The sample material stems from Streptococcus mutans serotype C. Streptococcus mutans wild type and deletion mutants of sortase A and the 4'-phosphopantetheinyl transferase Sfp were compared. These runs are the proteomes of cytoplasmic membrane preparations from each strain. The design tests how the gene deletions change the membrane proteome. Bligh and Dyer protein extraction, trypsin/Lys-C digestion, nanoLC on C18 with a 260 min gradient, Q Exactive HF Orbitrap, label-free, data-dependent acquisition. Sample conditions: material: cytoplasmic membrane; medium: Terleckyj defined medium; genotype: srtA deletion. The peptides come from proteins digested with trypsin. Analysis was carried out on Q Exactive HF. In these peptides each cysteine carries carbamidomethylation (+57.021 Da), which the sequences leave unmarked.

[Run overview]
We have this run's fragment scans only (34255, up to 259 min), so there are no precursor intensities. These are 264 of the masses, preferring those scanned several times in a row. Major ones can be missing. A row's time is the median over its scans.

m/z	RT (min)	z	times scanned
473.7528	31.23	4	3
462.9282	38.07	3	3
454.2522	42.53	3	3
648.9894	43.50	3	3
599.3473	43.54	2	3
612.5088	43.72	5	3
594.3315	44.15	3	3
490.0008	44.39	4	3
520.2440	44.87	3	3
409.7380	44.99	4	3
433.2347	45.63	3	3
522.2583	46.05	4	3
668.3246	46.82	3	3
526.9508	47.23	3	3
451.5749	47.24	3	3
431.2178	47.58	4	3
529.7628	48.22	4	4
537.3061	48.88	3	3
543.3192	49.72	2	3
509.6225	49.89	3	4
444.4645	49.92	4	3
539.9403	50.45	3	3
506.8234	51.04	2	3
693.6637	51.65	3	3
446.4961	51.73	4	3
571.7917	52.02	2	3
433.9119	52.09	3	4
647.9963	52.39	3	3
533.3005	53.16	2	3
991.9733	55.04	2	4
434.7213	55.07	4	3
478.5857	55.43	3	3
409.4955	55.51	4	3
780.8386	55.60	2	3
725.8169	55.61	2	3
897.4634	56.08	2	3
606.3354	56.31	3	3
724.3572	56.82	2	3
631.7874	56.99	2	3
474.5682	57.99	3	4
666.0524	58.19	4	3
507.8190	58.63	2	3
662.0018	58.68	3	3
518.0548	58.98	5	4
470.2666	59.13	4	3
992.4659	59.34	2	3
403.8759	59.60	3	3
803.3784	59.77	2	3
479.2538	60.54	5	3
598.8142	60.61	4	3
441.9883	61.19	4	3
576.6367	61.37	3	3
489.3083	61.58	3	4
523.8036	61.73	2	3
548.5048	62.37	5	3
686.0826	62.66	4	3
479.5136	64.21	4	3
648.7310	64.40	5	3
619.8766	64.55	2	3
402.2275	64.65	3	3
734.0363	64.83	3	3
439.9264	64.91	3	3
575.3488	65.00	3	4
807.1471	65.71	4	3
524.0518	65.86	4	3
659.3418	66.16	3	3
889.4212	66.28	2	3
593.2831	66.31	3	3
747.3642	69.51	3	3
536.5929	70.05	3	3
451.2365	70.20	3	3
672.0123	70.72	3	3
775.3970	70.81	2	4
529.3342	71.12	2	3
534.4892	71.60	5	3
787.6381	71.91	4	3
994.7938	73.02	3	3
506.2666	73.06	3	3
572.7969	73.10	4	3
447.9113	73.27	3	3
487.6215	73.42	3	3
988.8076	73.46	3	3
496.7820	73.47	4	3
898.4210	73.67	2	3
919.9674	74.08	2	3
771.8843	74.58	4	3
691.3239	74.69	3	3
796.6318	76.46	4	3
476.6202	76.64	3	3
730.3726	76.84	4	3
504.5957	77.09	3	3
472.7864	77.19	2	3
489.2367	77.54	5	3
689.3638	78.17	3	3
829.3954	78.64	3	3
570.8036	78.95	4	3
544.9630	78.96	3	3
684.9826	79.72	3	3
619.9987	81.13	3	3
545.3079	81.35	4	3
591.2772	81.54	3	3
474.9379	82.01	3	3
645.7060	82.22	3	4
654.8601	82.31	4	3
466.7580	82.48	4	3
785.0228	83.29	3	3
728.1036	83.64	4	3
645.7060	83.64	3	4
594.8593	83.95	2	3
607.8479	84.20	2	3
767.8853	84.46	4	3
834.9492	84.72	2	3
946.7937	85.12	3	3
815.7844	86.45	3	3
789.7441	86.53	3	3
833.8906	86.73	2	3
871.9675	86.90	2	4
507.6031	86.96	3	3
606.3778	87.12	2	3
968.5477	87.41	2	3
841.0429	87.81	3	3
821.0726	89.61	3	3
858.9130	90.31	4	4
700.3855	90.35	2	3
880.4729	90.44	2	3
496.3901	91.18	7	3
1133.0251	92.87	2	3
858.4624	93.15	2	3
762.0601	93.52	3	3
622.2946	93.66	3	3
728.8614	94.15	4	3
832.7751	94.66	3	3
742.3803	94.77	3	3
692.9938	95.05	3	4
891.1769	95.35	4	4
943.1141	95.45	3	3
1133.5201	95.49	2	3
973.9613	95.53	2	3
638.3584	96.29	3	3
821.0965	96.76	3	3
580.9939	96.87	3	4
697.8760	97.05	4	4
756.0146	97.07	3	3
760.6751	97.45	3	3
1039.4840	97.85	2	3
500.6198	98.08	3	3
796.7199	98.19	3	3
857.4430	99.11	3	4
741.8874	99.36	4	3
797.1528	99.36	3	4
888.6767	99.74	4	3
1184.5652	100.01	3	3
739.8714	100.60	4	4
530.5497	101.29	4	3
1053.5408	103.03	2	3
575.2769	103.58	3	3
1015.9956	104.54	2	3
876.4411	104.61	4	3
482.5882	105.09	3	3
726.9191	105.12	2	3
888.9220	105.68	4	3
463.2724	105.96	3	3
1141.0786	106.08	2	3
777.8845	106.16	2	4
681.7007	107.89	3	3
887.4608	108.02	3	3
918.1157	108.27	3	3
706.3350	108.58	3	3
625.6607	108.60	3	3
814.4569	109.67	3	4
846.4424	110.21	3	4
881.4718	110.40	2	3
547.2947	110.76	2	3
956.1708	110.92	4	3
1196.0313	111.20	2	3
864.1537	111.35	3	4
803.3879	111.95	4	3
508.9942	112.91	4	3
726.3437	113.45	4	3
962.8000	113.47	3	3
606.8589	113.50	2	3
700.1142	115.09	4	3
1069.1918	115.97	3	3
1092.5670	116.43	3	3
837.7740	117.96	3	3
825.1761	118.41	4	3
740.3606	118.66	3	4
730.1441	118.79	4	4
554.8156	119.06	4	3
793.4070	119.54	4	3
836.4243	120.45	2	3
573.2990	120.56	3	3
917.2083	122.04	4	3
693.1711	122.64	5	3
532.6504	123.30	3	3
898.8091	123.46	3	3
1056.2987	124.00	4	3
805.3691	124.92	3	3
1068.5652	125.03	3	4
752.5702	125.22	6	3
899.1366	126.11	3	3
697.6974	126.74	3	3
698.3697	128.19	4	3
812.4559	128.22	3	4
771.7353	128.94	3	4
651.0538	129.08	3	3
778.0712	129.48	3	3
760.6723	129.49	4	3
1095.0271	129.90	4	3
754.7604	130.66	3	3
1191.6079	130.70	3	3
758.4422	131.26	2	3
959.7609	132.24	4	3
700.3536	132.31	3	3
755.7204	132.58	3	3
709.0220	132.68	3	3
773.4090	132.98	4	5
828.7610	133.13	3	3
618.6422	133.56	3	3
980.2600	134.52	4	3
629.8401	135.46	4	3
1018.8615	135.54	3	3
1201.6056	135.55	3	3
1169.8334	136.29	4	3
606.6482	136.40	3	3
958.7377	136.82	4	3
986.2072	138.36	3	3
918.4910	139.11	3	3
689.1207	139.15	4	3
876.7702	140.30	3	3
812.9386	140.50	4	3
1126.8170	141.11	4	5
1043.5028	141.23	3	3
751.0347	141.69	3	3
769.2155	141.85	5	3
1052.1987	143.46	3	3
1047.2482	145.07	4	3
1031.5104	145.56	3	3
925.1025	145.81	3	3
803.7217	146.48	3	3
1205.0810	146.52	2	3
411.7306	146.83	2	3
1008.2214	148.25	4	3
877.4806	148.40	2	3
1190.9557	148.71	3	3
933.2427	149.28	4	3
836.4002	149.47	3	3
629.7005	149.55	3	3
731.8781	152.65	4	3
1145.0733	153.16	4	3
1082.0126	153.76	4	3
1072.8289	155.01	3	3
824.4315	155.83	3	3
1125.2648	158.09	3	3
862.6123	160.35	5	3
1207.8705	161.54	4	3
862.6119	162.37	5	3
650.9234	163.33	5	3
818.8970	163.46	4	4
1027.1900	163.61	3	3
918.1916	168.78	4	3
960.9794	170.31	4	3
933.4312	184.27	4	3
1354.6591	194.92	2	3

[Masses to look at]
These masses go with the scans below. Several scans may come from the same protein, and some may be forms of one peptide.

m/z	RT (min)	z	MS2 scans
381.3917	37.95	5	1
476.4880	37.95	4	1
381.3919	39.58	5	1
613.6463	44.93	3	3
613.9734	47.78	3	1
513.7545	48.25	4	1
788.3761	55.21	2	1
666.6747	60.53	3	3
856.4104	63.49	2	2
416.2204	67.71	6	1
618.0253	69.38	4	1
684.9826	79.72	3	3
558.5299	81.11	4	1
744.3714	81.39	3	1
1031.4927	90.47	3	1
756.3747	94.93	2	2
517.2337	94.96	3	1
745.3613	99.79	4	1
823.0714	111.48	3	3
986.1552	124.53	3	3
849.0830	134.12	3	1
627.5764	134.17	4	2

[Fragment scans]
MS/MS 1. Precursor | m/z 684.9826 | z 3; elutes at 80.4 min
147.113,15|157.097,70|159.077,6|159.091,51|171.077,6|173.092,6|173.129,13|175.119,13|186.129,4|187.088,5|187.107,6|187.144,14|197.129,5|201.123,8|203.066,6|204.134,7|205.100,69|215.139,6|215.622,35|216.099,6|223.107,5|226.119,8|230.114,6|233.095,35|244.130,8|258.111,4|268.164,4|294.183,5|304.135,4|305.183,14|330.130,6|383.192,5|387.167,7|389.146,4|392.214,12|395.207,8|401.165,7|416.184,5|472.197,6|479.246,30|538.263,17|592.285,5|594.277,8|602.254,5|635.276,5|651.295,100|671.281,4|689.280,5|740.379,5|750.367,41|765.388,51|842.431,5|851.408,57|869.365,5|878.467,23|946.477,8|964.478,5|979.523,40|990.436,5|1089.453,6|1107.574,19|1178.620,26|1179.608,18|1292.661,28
Top candidate: SDWTQADVDALTVGDSSTGK - high, 99%
Protein: MFS transporter (IGS65_006205, A0AAX1K0G0)
Peak labels:
147.113 → y1
159.091 → immonium W
187.107 → y2-NH3
203.066 → b2
204.134 → y2
305.183 → y3
330.130 → internal-DVD
389.146 → b3
392.214 → y4
401.165 → internal-ADVD
479.246 → y5
594.277 → y6
651.295 → y7
671.281 → b6-H2O
689.280 → b6
750.367 → y8
851.408 → y9
946.477 → y10-H2O
1089.453 → b10

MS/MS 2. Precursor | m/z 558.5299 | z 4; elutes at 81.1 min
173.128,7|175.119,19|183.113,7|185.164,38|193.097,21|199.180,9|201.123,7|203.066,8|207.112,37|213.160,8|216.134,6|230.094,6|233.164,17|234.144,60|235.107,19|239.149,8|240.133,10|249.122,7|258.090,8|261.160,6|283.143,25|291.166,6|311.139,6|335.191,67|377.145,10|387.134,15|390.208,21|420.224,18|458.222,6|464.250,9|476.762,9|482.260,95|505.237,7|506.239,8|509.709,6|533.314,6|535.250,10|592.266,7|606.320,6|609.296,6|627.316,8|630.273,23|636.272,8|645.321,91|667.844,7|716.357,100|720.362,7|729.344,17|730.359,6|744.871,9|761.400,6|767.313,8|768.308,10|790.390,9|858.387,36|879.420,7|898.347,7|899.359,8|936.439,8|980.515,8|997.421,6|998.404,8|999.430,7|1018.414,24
Top candidate: KQYN[Deamidated]GKFILSDGYAYFTSK - high, 98%
Protein: MFS transporter (IGS65_006205, A0AAX1K0G0)
Peak labels:
173.128 → internal-LS-CO
183.113 → internal-LS-H2O
201.123 → internal-LS
203.066 → internal-SD
207.112 → internal-YA-CO
216.134 → y2-H2O
233.164 → internal-FI-CO
234.144 → y2
235.107 → internal-YA
239.149 → b2-H2O
240.133 → b2-NH3
249.122 → internal-FT
261.160 → internal-FI
283.143 → internal-YF-CO
311.139 → internal-YF
335.191 → y3
420.224 → b3
464.250 → y4-H2O
482.260 → y4
535.250 → b4
592.266 → b5
627.316 → y5-H2O
645.321 → y5
667.844 → b12-H2O²⁺
716.357 → y6
720.362 → b6
879.420 → y7
936.439 → y8
980.515 → b8

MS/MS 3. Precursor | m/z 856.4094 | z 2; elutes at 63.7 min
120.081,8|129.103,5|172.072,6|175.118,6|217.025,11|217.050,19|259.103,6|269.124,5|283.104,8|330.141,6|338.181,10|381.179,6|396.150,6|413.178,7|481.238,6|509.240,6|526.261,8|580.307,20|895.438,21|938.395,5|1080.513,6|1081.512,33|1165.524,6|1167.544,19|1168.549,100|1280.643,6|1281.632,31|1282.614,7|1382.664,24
Top candidate: GSNATISGESLN[Deamidated]LEYR - high, 98%
Protein: MFS transporter (IGS65_006205, A0AAX1K0G0)
Peak labels:
175.118 → y1
259.103 → b3
330.141 → b4
338.181 → y2
413.178 → b5-H2O
526.261 → b6-H2O
580.307 → y4
895.438 → y7
1081.512 → y9
1168.549 → y10
1281.632 → y11
1382.664 → y12

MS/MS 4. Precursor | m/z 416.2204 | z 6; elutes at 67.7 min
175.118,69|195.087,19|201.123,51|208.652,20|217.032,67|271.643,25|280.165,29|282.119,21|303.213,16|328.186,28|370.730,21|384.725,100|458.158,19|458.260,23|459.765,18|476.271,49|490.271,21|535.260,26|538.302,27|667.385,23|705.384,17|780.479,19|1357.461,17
Top candidate: ALGHYLKDITFDHIYSSDLKR - fairly high, 90%
Protein: Histidine phosphatase family protein (IGS65_004545, A0AAX1K4N7)
Peak labels:
175.118 → y1
208.652 → y3²⁺
271.643 → b5²⁺
303.213 → y2
328.186 → b6²⁺
458.260 → internal-KDIT
705.384 → y6

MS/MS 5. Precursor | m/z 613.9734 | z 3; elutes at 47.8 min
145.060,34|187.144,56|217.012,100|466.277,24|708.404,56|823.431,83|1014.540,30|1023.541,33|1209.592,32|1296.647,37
Against scan 3, this peptide measures about 128.09 Da heavier. Shifted by that mass: scan 3's y2 to 466.277 (y3 here), y4 to 708.404 (y5 here), y7 to 1023.541 (y8 here), y9 to 1209.592 (y10 here), y10 to 1296.647 (y11 here).
Top candidate: GSNATISGESLN[Deamidated]LEYRK - fairly high, 90%
Protein: MFS transporter (IGS65_006205, A0AAX1K0G0)
Peak labels:
145.060 → b2
466.277 → y3
708.404 → y5
823.431 → y6
1023.541 → y8
1209.592 → y10
1296.647 → y11

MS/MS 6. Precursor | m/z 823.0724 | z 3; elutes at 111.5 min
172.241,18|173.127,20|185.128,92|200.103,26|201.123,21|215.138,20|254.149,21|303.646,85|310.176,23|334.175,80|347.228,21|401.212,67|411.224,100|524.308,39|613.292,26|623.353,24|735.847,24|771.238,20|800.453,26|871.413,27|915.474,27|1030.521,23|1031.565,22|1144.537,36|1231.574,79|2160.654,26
Top candidate: LGYVSLEFAQQSNDDYLLTYK - fairly high, 90%
Protein: MFS transporter (IGS65_006205, A0AAX1K0G0)
Peak labels:
173.127 → internal-SL-CO
200.103 → internal-AQ
201.123 → internal-SL
215.138 → internal-LT
254.149 → y4-NH3²⁺
310.176 → y2
334.175 → b3
411.224 → y3
524.308 → y4
735.847 → y12-NH3²⁺
800.453 → y6
915.474 → y7
1030.521 → y8
1144.537 → y9
1231.574 → y10

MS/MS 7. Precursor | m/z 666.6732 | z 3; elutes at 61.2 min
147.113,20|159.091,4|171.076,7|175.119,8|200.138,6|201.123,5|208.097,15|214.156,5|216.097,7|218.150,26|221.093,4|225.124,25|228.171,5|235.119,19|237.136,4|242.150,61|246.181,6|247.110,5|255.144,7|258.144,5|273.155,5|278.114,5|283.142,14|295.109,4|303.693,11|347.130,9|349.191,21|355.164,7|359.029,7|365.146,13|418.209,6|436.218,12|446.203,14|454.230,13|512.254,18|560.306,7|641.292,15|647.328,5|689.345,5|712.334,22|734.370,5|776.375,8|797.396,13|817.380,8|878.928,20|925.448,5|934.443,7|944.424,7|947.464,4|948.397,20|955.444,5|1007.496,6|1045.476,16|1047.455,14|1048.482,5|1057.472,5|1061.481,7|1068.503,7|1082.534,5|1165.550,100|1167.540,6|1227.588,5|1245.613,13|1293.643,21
Top candidate: IQYGGSVKPE[Methyl]NVAEYMAK - fairly high, 90%
Protein: Triosephosphate isomerase (tpiA, P72484)
Peak labels:
147.113 → y1
200.138 → y2-H2O
201.123 → y2-NH3
214.156 → a2
218.150 → y2
221.093 → internal-YG
225.124 → b2-NH3
228.171 → internal-VK
242.150 → b2
278.114 → internal-YGG
295.109 → internal-YM
349.191 → y3
355.164 → internal-PE[Methyl]N
365.146 → internal-YGGS
454.230 → internal-PE[Methyl]NV
512.254 → y4
641.292 → y5
647.328 → y11²⁺
712.334 → y6
797.396 → y15²⁺
878.928 → y16²⁺
925.448 → y8
934.443 → y17-NH3²⁺
1068.503 → y9
1165.550 → y10
1293.643 → y11

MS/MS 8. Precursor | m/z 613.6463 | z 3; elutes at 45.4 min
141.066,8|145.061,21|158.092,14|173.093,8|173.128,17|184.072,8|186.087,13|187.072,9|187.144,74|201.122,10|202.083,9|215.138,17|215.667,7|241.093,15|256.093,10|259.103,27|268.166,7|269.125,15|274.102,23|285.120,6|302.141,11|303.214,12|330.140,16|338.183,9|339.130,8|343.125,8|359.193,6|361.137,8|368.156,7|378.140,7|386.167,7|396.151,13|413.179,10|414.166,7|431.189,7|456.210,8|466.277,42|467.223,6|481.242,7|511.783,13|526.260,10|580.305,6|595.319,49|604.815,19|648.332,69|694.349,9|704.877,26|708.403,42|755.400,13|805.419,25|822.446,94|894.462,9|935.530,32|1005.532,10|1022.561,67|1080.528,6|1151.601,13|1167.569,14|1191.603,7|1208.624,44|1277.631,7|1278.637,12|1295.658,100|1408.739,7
Relative to scan 5, the neutral mass is about 0.98 Da lighter. Recurring here: that scan's b2, y3 and y5. Shifted by that mass: scan 5's y6 to 822.446, y8 to 1022.561, y10 to 1208.624, y11 to 1295.658.
Top candidate: GSNATISGESLNLEYRK - high, 99%
Protein: MFS transporter (IGS65_006205, A0AAX1K0G0)
Peak labels:
145.061 → b2
158.092 → internal-NA-CO
173.093 → internal-AT
173.128 → internal-IS-CO
184.072 → internal-SN-H2O
186.087 → internal-NA
187.072 → internal-GE
187.144 → internal-TI-CO
201.122 → internal-IS
202.083 → internal-SN
215.138 → internal-TI
241.093 → b3-H2O
256.093 → internal-SGE-H2O
259.103 → b3
274.102 → internal-SGE
303.214 → y2
330.140 → b4
359.193 → internal-TISG
361.137 → internal-SGES
413.179 → b5-H2O
431.189 → b5
466.277 → y3
511.783 → y8²⁺
526.260 → b6-H2O
595.319 → y4
604.815 → y10²⁺
648.332 → y11²⁺
704.877 → y12²⁺
708.403 → y5
755.400 → y13²⁺
805.419 → y6-NH3
822.446 → y6
935.530 → y7
1005.532 → y8-NH3
1022.561 → y8
1151.601 → y9
1191.603 → y10-NH3
1208.624 → y10
1278.637 → y11-NH3
1295.658 → y11
1408.739 → y12

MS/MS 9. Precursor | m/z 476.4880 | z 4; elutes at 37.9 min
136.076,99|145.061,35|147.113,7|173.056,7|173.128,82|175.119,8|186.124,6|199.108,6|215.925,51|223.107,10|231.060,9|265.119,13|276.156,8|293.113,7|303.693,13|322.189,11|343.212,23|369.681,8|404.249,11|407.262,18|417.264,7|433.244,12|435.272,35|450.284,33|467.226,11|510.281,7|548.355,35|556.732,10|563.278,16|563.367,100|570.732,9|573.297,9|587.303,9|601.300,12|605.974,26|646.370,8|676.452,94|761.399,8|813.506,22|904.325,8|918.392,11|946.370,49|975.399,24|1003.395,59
Top candidate: SGDDDERESVHLIFRK - high, 99%
Protein: MFS transporter (IGS65_006205, A0AAX1K0G0)
Peak labels:
145.061 → b2
147.113 → y1
407.262 → y6²⁺
417.264 → internal-IFR
450.284 → y3
510.281 → y12³⁺
563.367 → y4
605.974 → y15³⁺
676.452 → y5
813.506 → y6
904.325 → b8

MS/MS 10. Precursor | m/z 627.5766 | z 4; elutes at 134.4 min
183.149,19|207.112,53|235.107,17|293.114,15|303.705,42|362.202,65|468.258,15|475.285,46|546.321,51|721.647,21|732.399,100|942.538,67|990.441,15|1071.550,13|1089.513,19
Top candidate: GLSAEQVSSMVIAYEPIWAIGTGK - fairly high, 90%
Protein: Triosephosphate isomerase (tpiA, P72484)
Peak labels:
207.112 → internal-AY-CO
235.107 → internal-AY
293.114 → internal-YE
362.202 → y4
468.258 → internal-PIWA
475.285 → y5
546.321 → y6
732.399 → y7
942.538 → y9
990.441 → b10
1089.513 → b11

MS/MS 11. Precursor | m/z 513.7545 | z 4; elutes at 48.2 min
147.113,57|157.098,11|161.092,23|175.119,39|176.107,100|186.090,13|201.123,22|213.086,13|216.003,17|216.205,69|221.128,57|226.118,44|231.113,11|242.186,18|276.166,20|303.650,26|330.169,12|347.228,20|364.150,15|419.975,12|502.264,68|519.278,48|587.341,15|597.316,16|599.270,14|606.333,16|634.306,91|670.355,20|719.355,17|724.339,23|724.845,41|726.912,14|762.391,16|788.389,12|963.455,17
Top candidate: FTDLKFSSYSNKN[Deamidated]GDSLK - fairly high, 90%
Protein: MFS transporter (IGS65_006205, A0AAX1K0G0)
Peak labels:
147.113 → y1
221.128 → a2
231.113 → b2-H2O
242.186 → y2-H2O
347.228 → y3
364.150 → b3
519.278 → y5
634.306 → y6
724.339 → y13²⁺
724.845 → y13²⁺ 13C
762.391 → y7
788.389 → y14²⁺

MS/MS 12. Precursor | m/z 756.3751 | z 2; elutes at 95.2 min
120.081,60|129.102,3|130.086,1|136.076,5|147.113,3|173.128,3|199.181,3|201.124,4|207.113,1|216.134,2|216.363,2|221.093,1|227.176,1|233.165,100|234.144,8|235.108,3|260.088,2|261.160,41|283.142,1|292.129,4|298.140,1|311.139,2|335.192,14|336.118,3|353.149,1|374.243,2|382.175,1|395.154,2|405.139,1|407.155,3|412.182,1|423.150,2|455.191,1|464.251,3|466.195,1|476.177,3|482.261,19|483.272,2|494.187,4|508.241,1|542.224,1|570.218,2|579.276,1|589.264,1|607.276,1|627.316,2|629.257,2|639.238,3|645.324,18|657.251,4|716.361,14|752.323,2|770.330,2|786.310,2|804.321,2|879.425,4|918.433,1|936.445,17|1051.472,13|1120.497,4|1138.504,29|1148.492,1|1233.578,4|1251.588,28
Against scan 2, this peptide measures about 719.35 Da lighter. The peaks in common include scan 2's y2, y3, y4, y5, y6, y7 and y8. Shifted by that mass: that scan's b8 to 261.160 (b2 here).
Top candidate: FILSDGYAYFTSK - high, 99%
Protein: MFS transporter (IGS65_006205, A0AAX1K0G0)
Peak labels:
120.081 → immonium F
129.102 → y1-H2O
130.086 → y1-NH3
136.076 → immonium Y
147.113 → y1
173.128 → internal-LS-CO
199.181 → internal-IL-CO
201.124 → internal-LS
207.113 → internal-YA-CO
216.134 → y2-H2O
221.093 → internal-GY
227.176 → internal-IL
233.165 → a2
234.144 → y2
235.108 → internal-YA
260.088 → internal-SDG
261.160 → b2
283.142 → internal-YF-CO
292.129 → internal-GYA
311.139 → internal-YF
335.192 → y3
336.118 → internal-DGY
374.243 → b3
382.175 → internal-AYF
407.155 → internal-DGYA
423.150 → internal-SDGY
455.191 → internal-GYAY
464.251 → y4-H2O
482.261 → y4
627.316 → y5-H2O
645.324 → y5
716.361 → y6
879.425 → y7
918.433 → y8-H2O
936.445 → y8
1051.472 → y9
1120.497 → y10-H2O
1138.504 → y10
1233.578 → y11-H2O
1251.588 → y11

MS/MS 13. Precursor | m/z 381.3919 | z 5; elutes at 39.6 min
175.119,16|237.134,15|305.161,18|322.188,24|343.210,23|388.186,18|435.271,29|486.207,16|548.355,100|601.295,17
Top candidate: KSGDDDERESVHLIFR - fairly high, 90%
Protein: MFS transporter (IGS65_006205, A0AAX1K0G0)
Peak labels:
175.119 → y1
237.134 → internal-VH
305.161 → y2-NH3
322.188 → y2
343.210 → y5²⁺
388.186 → b4
435.271 → y3
548.355 → y4

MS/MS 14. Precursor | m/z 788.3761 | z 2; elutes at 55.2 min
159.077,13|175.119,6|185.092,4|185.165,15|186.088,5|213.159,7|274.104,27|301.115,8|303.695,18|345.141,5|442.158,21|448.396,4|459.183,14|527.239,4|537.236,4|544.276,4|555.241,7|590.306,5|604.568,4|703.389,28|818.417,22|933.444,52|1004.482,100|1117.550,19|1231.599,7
Top candidate: SADANIADDICGVVR - high, 99%
Protein: Triosephosphate isomerase (tpiA, P72484)
Peak labels:
159.077 → b2
175.119 → y1
186.088 → internal-AN
274.104 → b3
301.115 → internal-DAN
345.141 → b4
442.158 → b5-NH3
459.183 → b5
555.241 → b6-NH3
590.306 → y5
703.389 → y6
818.417 → y7
933.444 → y8
1004.482 → y9
1117.550 → y10
1231.599 → y11

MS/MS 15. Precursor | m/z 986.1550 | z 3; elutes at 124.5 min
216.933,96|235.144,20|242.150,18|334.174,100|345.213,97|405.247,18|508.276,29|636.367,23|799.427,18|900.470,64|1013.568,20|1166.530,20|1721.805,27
Against scan 6, the neutral mass is about 489.25 Da heavier. Recurring here: that scan's b3. Shifted by that mass: scan 6's y2 to 799.427 (y6 here), y3 to 900.470 (y7 here), y4 to 1013.568 (y8 here).
Top candidate: LGYVSLEFAQQSNDDYLLTYKYPTK - fairly high, 90%
Protein: MFS transporter (IGS65_006205, A0AAX1K0G0)
Peak labels:
334.174 → b3
345.213 → y3
508.276 → y4
636.367 → y5
799.427 → y6
900.470 → y7
1013.568 → y8

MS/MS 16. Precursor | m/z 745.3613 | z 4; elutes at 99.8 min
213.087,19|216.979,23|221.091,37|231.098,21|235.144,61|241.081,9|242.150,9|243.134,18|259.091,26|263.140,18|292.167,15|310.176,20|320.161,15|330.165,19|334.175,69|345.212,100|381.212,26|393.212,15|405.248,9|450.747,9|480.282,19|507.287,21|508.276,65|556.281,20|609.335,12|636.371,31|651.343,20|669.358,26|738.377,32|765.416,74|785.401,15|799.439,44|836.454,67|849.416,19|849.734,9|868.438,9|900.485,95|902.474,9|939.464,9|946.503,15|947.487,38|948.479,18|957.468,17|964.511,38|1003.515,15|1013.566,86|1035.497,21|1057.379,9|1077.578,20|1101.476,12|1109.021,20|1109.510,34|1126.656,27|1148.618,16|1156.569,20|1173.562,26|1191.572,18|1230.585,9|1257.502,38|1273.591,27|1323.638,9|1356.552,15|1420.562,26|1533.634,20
Relative to scan 15, this peptide measures about 21.97 Da heavier. The peaks in common include scan 15's b3, y3, y4, y5, y6, y7 and y8.
Top candidate: LGYVSLEFAQQSNDDYLLTYKYPTK and a sodium ion in place of a proton (+21.982 Da), position not fixed by the fragments - fairly high, 90%
Protein: MFS transporter (IGS65_006205, A0AAX1K0G0)
Peak labels:
310.176 → y5-NH3²⁺
320.161 → internal-GYV
330.165 → internal-SLE
334.175 → b3
345.212 → y3
393.212 → internal-TYK
450.747 → y7²⁺
507.287 → y8²⁺
508.276 → y4
556.281 → internal-TYKY
636.371 → y5
799.439 → y6
849.416 → y21³⁺
900.485 → y7
1013.566 → y8
1035.497 → y17²⁺
1109.021 → y18²⁺
1126.656 → y9
1173.562 → y19²⁺
1273.591 → y21²⁺
1323.638 → b12

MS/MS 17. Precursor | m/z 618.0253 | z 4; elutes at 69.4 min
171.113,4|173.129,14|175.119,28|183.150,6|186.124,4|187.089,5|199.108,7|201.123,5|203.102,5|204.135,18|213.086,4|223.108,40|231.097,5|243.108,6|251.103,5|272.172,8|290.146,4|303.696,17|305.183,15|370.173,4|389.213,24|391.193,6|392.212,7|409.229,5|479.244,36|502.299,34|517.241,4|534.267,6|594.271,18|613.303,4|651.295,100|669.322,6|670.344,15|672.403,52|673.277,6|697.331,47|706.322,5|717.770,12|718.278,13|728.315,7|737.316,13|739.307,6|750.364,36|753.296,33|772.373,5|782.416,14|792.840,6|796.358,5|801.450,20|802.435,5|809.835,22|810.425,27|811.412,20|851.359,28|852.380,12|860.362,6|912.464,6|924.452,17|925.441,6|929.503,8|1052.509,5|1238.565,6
Relative to scan 1, this peptide measures about 416.15 Da heavier. The peaks in common include that scan's y2, y3, y4, y5, y6, y7 and y8.
Top candidate: SYKSDWTQADVDALTVGDSSTGK with a potassium ion in place of a proton (+37.956 Da); the site is not settled - fairly high, 90%
Protein: MFS transporter (IGS65_006205, A0AAX1K0G0)
Peak labels:
173.129 → internal-TV-CO
186.124 → y2-H2O
201.123 → internal-TV
204.135 → y2
223.108 → a2
251.103 → b2
305.183 → y3
392.212 → y4
479.244 → y5
517.241 → internal-KSDW
594.271 → y6
651.295 → y7
717.770 → b12²⁺
718.278 → b12²⁺ 13C
728.315 → y15-H2O²⁺
737.316 → y15²⁺
750.364 → y8
753.296 → b13²⁺
792.840 → y16-NH3²⁺
809.835 → b14²⁺
851.359 → b7-NH3
860.362 → b15²⁺

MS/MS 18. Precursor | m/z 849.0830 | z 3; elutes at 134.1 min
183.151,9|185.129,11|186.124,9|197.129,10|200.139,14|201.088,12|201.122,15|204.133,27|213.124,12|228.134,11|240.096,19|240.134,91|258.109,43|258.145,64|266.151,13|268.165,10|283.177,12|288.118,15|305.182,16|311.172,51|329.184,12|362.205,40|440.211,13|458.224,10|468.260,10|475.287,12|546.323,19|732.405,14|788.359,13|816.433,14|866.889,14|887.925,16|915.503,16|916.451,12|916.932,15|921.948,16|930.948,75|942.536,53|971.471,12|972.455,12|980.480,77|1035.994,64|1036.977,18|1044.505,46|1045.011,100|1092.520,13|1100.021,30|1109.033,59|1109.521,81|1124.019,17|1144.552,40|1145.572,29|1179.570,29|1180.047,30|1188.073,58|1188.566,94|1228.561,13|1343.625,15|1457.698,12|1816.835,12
Compared with scan 10, the neutral mass is about 37.95 Da heavier. Shared peaks include that scan's y4, y5, y6, y7 and y9.
Top candidate: GLSAEQVSSMVIAYEPIWAIGTGK and a calcium ion in place of two protons (+37.947 Da), position not fixed by the fragments - fairly high, 90%
Protein: Triosephosphate isomerase (tpiA, P72484)
Peak labels:
185.129 → internal-IA
186.124 → y2-H2O
200.139 → internal-QV-CO
201.088 → internal-AE
201.122 → internal-LS
204.133 → y2
228.134 → internal-QV
240.096 → internal-EQ-H2O
240.134 → b3-H2O
258.109 → internal-EQ
258.145 → b3
288.118 → internal-SAE
305.182 → y3
311.172 → b4-H2O
329.184 → b4
362.205 → y4
440.211 → b5-H2O
458.224 → b5
468.260 → internal-PIWA
475.287 → y5
546.323 → y6
732.405 → y7
921.948 → y17-H2O²⁺
930.948 → y17²⁺
942.536 → y9
971.471 → y18-H2O²⁺
972.455 → b10-H2O
980.480 → y18²⁺
1035.994 → y19-NH3²⁺
1044.505 → y19²⁺
1045.011 → y19²⁺ 13C
1092.520 → y10-NH3
1100.021 → y20-H2O²⁺
1109.033 → y20²⁺
1109.521 → y10
1144.552 → y21²⁺
1179.570 → y22-NH3²⁺
1188.073 → y22²⁺
1188.566 → y22²⁺ 13C
1343.625 → y12

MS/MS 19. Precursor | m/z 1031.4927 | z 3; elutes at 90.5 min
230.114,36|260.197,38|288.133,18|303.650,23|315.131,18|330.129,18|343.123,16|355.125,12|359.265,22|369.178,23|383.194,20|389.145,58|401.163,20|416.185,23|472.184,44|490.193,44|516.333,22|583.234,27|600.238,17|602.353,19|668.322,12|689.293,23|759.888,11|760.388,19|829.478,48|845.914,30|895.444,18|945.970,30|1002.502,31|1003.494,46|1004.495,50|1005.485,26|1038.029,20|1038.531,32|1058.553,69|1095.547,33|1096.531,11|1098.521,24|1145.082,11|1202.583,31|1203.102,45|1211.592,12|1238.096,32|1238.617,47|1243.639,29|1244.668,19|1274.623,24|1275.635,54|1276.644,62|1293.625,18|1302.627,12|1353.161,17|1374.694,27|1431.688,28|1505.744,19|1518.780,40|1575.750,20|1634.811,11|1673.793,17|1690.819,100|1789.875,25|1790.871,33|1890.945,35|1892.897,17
Compared with scan 1, the neutral mass is about 1039.53 Da heavier. Shared peaks include scan 1's b3 and b6. Shifted by that mass: that scan's y2 to 1243.639 (y12 here), y5 to 1518.780 (y15 here), y7 to 1690.819 (y17 here), y8 to 1789.875 (y18 here), y9 to 1890.945 (y19 here).
Top candidate: SDWTQADVDALTVGDSSTGKGGDNLNEVLK - high, 99%
Protein: MFS transporter (IGS65_006205, A0AAX1K0G0)
Peak labels:
230.114 → internal-TQ
260.197 → y2
288.133 → internal-WT
315.131 → internal-QAD
330.129 → internal-DVD
359.265 → y3
389.145 → b3
401.163 → internal-ADVD
472.184 → b4-H2O
490.193 → b4
600.238 → b5-H2O
602.353 → y5
689.293 → b6
759.888 → y15²⁺
760.388 → y15²⁺ 13C
829.478 → y7
845.914 → y17²⁺
895.444 → y18²⁺
945.970 → y19²⁺
1002.502 → y20²⁺
1038.029 → y21²⁺
1038.531 → y21²⁺ 13C
1058.553 → y10
1095.547 → y22²⁺
1145.082 → y23²⁺
1202.583 → y24²⁺
1238.096 → y25²⁺
1243.639 → y12
1293.625 → y26-NH3²⁺
1518.780 → y15
1673.793 → y17-NH3
1690.819 → y17
1789.875 → y18
1790.871 → y18 13C
1890.945 → y19

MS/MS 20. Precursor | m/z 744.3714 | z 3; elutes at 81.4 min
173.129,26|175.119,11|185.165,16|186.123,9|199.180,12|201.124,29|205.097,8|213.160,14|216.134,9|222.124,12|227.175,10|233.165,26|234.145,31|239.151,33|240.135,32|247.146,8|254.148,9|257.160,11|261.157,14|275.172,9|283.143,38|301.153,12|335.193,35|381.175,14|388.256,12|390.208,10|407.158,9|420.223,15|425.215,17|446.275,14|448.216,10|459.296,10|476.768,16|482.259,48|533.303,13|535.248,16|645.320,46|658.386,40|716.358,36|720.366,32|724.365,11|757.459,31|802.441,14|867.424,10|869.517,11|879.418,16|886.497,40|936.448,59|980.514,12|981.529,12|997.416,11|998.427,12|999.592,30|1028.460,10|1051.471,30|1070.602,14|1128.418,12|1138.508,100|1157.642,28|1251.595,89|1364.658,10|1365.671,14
Same neutral mass as scan 2, in a different charge state and at about the same time. Recurring here: that scan's b8, y2, y3, y4, y5, y6, y7 and y8.
Top candidate: KQYN[Deamidated]GKFILSDGYAYFTSK - fairly high, 90%
Protein: MFS transporter (IGS65_006205, A0AAX1K0G0)
Peak labels:
173.129 → internal-LS-CO
186.123 → internal-GK
199.180 → internal-IL-CO
201.124 → internal-LS
216.134 → y2-H2O
227.175 → internal-IL
233.165 → internal-FI-CO
234.145 → y2
239.151 → b2-H2O
240.135 → b2-NH3
257.160 → b2
261.157 → internal-FI
335.193 → y3
407.158 → internal-QYN[Deamidated]
420.223 → b3
425.215 → b7-H2O²⁺
446.275 → internal-GKFI
448.216 → internal-N[Deamidated]GKF
482.259 → y4
535.248 → b4
645.320 → y5
716.358 → y6
720.366 → b6
867.424 → b7
879.418 → y7
936.448 → y8
980.514 → b8
1051.471 → y9
1138.508 → y10
1251.595 → y11
1364.658 → y12
1365.671 → y12 13C

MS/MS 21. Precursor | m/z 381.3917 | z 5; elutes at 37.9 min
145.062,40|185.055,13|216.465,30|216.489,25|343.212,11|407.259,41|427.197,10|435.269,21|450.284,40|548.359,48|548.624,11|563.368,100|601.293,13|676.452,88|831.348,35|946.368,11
Same neutral mass as scan 9, at another charge and at about the same time. Shared peaks include that scan's b2, y3, y4, y5 and y6²⁺.
Top candidate: SGDDDERESVHLIFRK - fairly high, 90%
Protein: MFS transporter (IGS65_006205, A0AAX1K0G0)
Peak labels:
145.062 → b2
407.259 → y6²⁺
450.284 → y3
548.624 → y13³⁺
563.368 → y4
676.452 → y5

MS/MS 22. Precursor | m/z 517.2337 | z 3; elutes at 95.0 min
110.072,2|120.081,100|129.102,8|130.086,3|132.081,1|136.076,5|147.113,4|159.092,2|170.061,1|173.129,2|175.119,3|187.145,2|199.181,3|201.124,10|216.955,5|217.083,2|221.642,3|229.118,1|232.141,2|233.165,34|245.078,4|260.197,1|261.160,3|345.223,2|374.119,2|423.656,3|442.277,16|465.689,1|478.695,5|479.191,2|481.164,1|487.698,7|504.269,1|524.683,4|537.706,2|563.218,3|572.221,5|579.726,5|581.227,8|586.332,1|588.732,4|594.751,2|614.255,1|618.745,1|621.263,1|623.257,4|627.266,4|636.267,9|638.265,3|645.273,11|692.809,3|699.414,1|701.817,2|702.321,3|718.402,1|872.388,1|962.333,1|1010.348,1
Top candidate: FILSDGYAYFTSK, carrying a calcium ion in place of two protons (+37.947 Da) at an undetermined site - very low, 30%
Protein: MFS transporter (IGS65_006205, A0AAX1K0G0), if the peptide is right
Peak labels:
120.081 → immonium F
129.102 → y1-H2O
130.086 → y1-NH3
136.076 → immonium Y
147.113 → y1
173.129 → internal-LS-CO
201.124 → internal-LS
233.165 → a2
261.160 → b2
579.726 → y10-H2O²⁺
588.732 → y10²⁺
614.255 → b5
636.267 → y11-H2O²⁺
645.273 → y11²⁺
692.809 → y12-H2O²⁺
701.817 → y12²⁺

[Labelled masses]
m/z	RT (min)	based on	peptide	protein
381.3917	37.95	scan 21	SGDDDERESVHLIFRK	MFS transporter (A0AAX1K0G0)
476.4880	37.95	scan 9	SGDDDERESVHLIFRK	MFS transporter (A0AAX1K0G0)
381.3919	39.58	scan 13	KSGDDDERESVHLIFR	MFS transporter (A0AAX1K0G0)
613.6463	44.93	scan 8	GSNATISGESLNLEYRK	MFS transporter (A0AAX1K0G0)
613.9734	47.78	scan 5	GSNATISGESLN[Deamidated]LEYRK	MFS transporter (A0AAX1K0G0)
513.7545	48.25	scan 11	FTDLKFSSYSNKN[Deamidated]GDSLK	MFS transporter (A0AAX1K0G0)
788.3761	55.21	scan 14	SADANIADDICGVVR	tpiA
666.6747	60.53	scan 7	IQYGGSVKPE[Methyl]NVAEYMAK	tpiA
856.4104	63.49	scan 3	GSNATISGESLN[Deamidated]LEYR	MFS transporter (A0AAX1K0G0)
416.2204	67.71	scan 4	ALGHYLKDITFDHIYSSDLKR	Histidine phosphatase family protein (A0AAX1K4N7)
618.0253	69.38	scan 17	SYKSDWTQADVDALTVGDSSTGK + a potassium ion in place of a proton (+37.956 Da) (site open)	MFS transporter (A0AAX1K0G0)
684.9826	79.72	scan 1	SDWTQADVDALTVGDSSTGK	MFS transporter (A0AAX1K0G0)
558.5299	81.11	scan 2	KQYN[Deamidated]GKFILSDGYAYFTSK	MFS transporter (A0AAX1K0G0)
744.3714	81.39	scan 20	KQYN[Deamidated]GKFILSDGYAYFTSK	MFS transporter (A0AAX1K0G0)
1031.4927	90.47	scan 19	SDWTQADVDALTVGDSSTGKGGDNLNEVLK	MFS transporter (A0AAX1K0G0)
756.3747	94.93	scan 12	FILSDGYAYFTSK	MFS transporter (A0AAX1K0G0)
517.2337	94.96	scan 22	FILSDGYAYFTSK + a calcium ion in place of two protons (+37.947 Da) (site open) (only a guess)	MFS transporter (A0AAX1K0G0), if the peptide is right
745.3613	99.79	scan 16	LGYVSLEFAQQSNDDYLLTYKYPTK with a sodium ion in place of a proton (+21.982 Da); the site is not settled	MFS transporter (A0AAX1K0G0)
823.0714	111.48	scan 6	LGYVSLEFAQQSNDDYLLTYK	MFS transporter (A0AAX1K0G0)
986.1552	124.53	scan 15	LGYVSLEFAQQSNDDYLLTYKYPTK	MFS transporter (A0AAX1K0G0)
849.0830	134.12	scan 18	GLSAEQVSSMVIAYEPIWAIGTGK with a calcium ion in place of two protons (+37.947 Da); the site is not settled	tpiA
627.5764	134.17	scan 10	GLSAEQVSSMVIAYEPIWAIGTGK	tpiA

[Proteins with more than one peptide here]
- Scans 1, 2, 3, 5, 6, 8, 9, 11, 12, 13, 15, 16, 17, 19, 20 and 21: 12 peptides of MFS transporter (IGS65_006205, A0AAX1K0G0). These scans cover residues 232-249, 258-308, 317-349 and 387-411 of its 411 residues. Scan 22 may belong here too.
- Scans 7, 10, 14 and 18: 3 peptides of Triosephosphate isomerase (tpiA, P72484). These scans cover residues 154-192 and 209-226 of its 252 residues.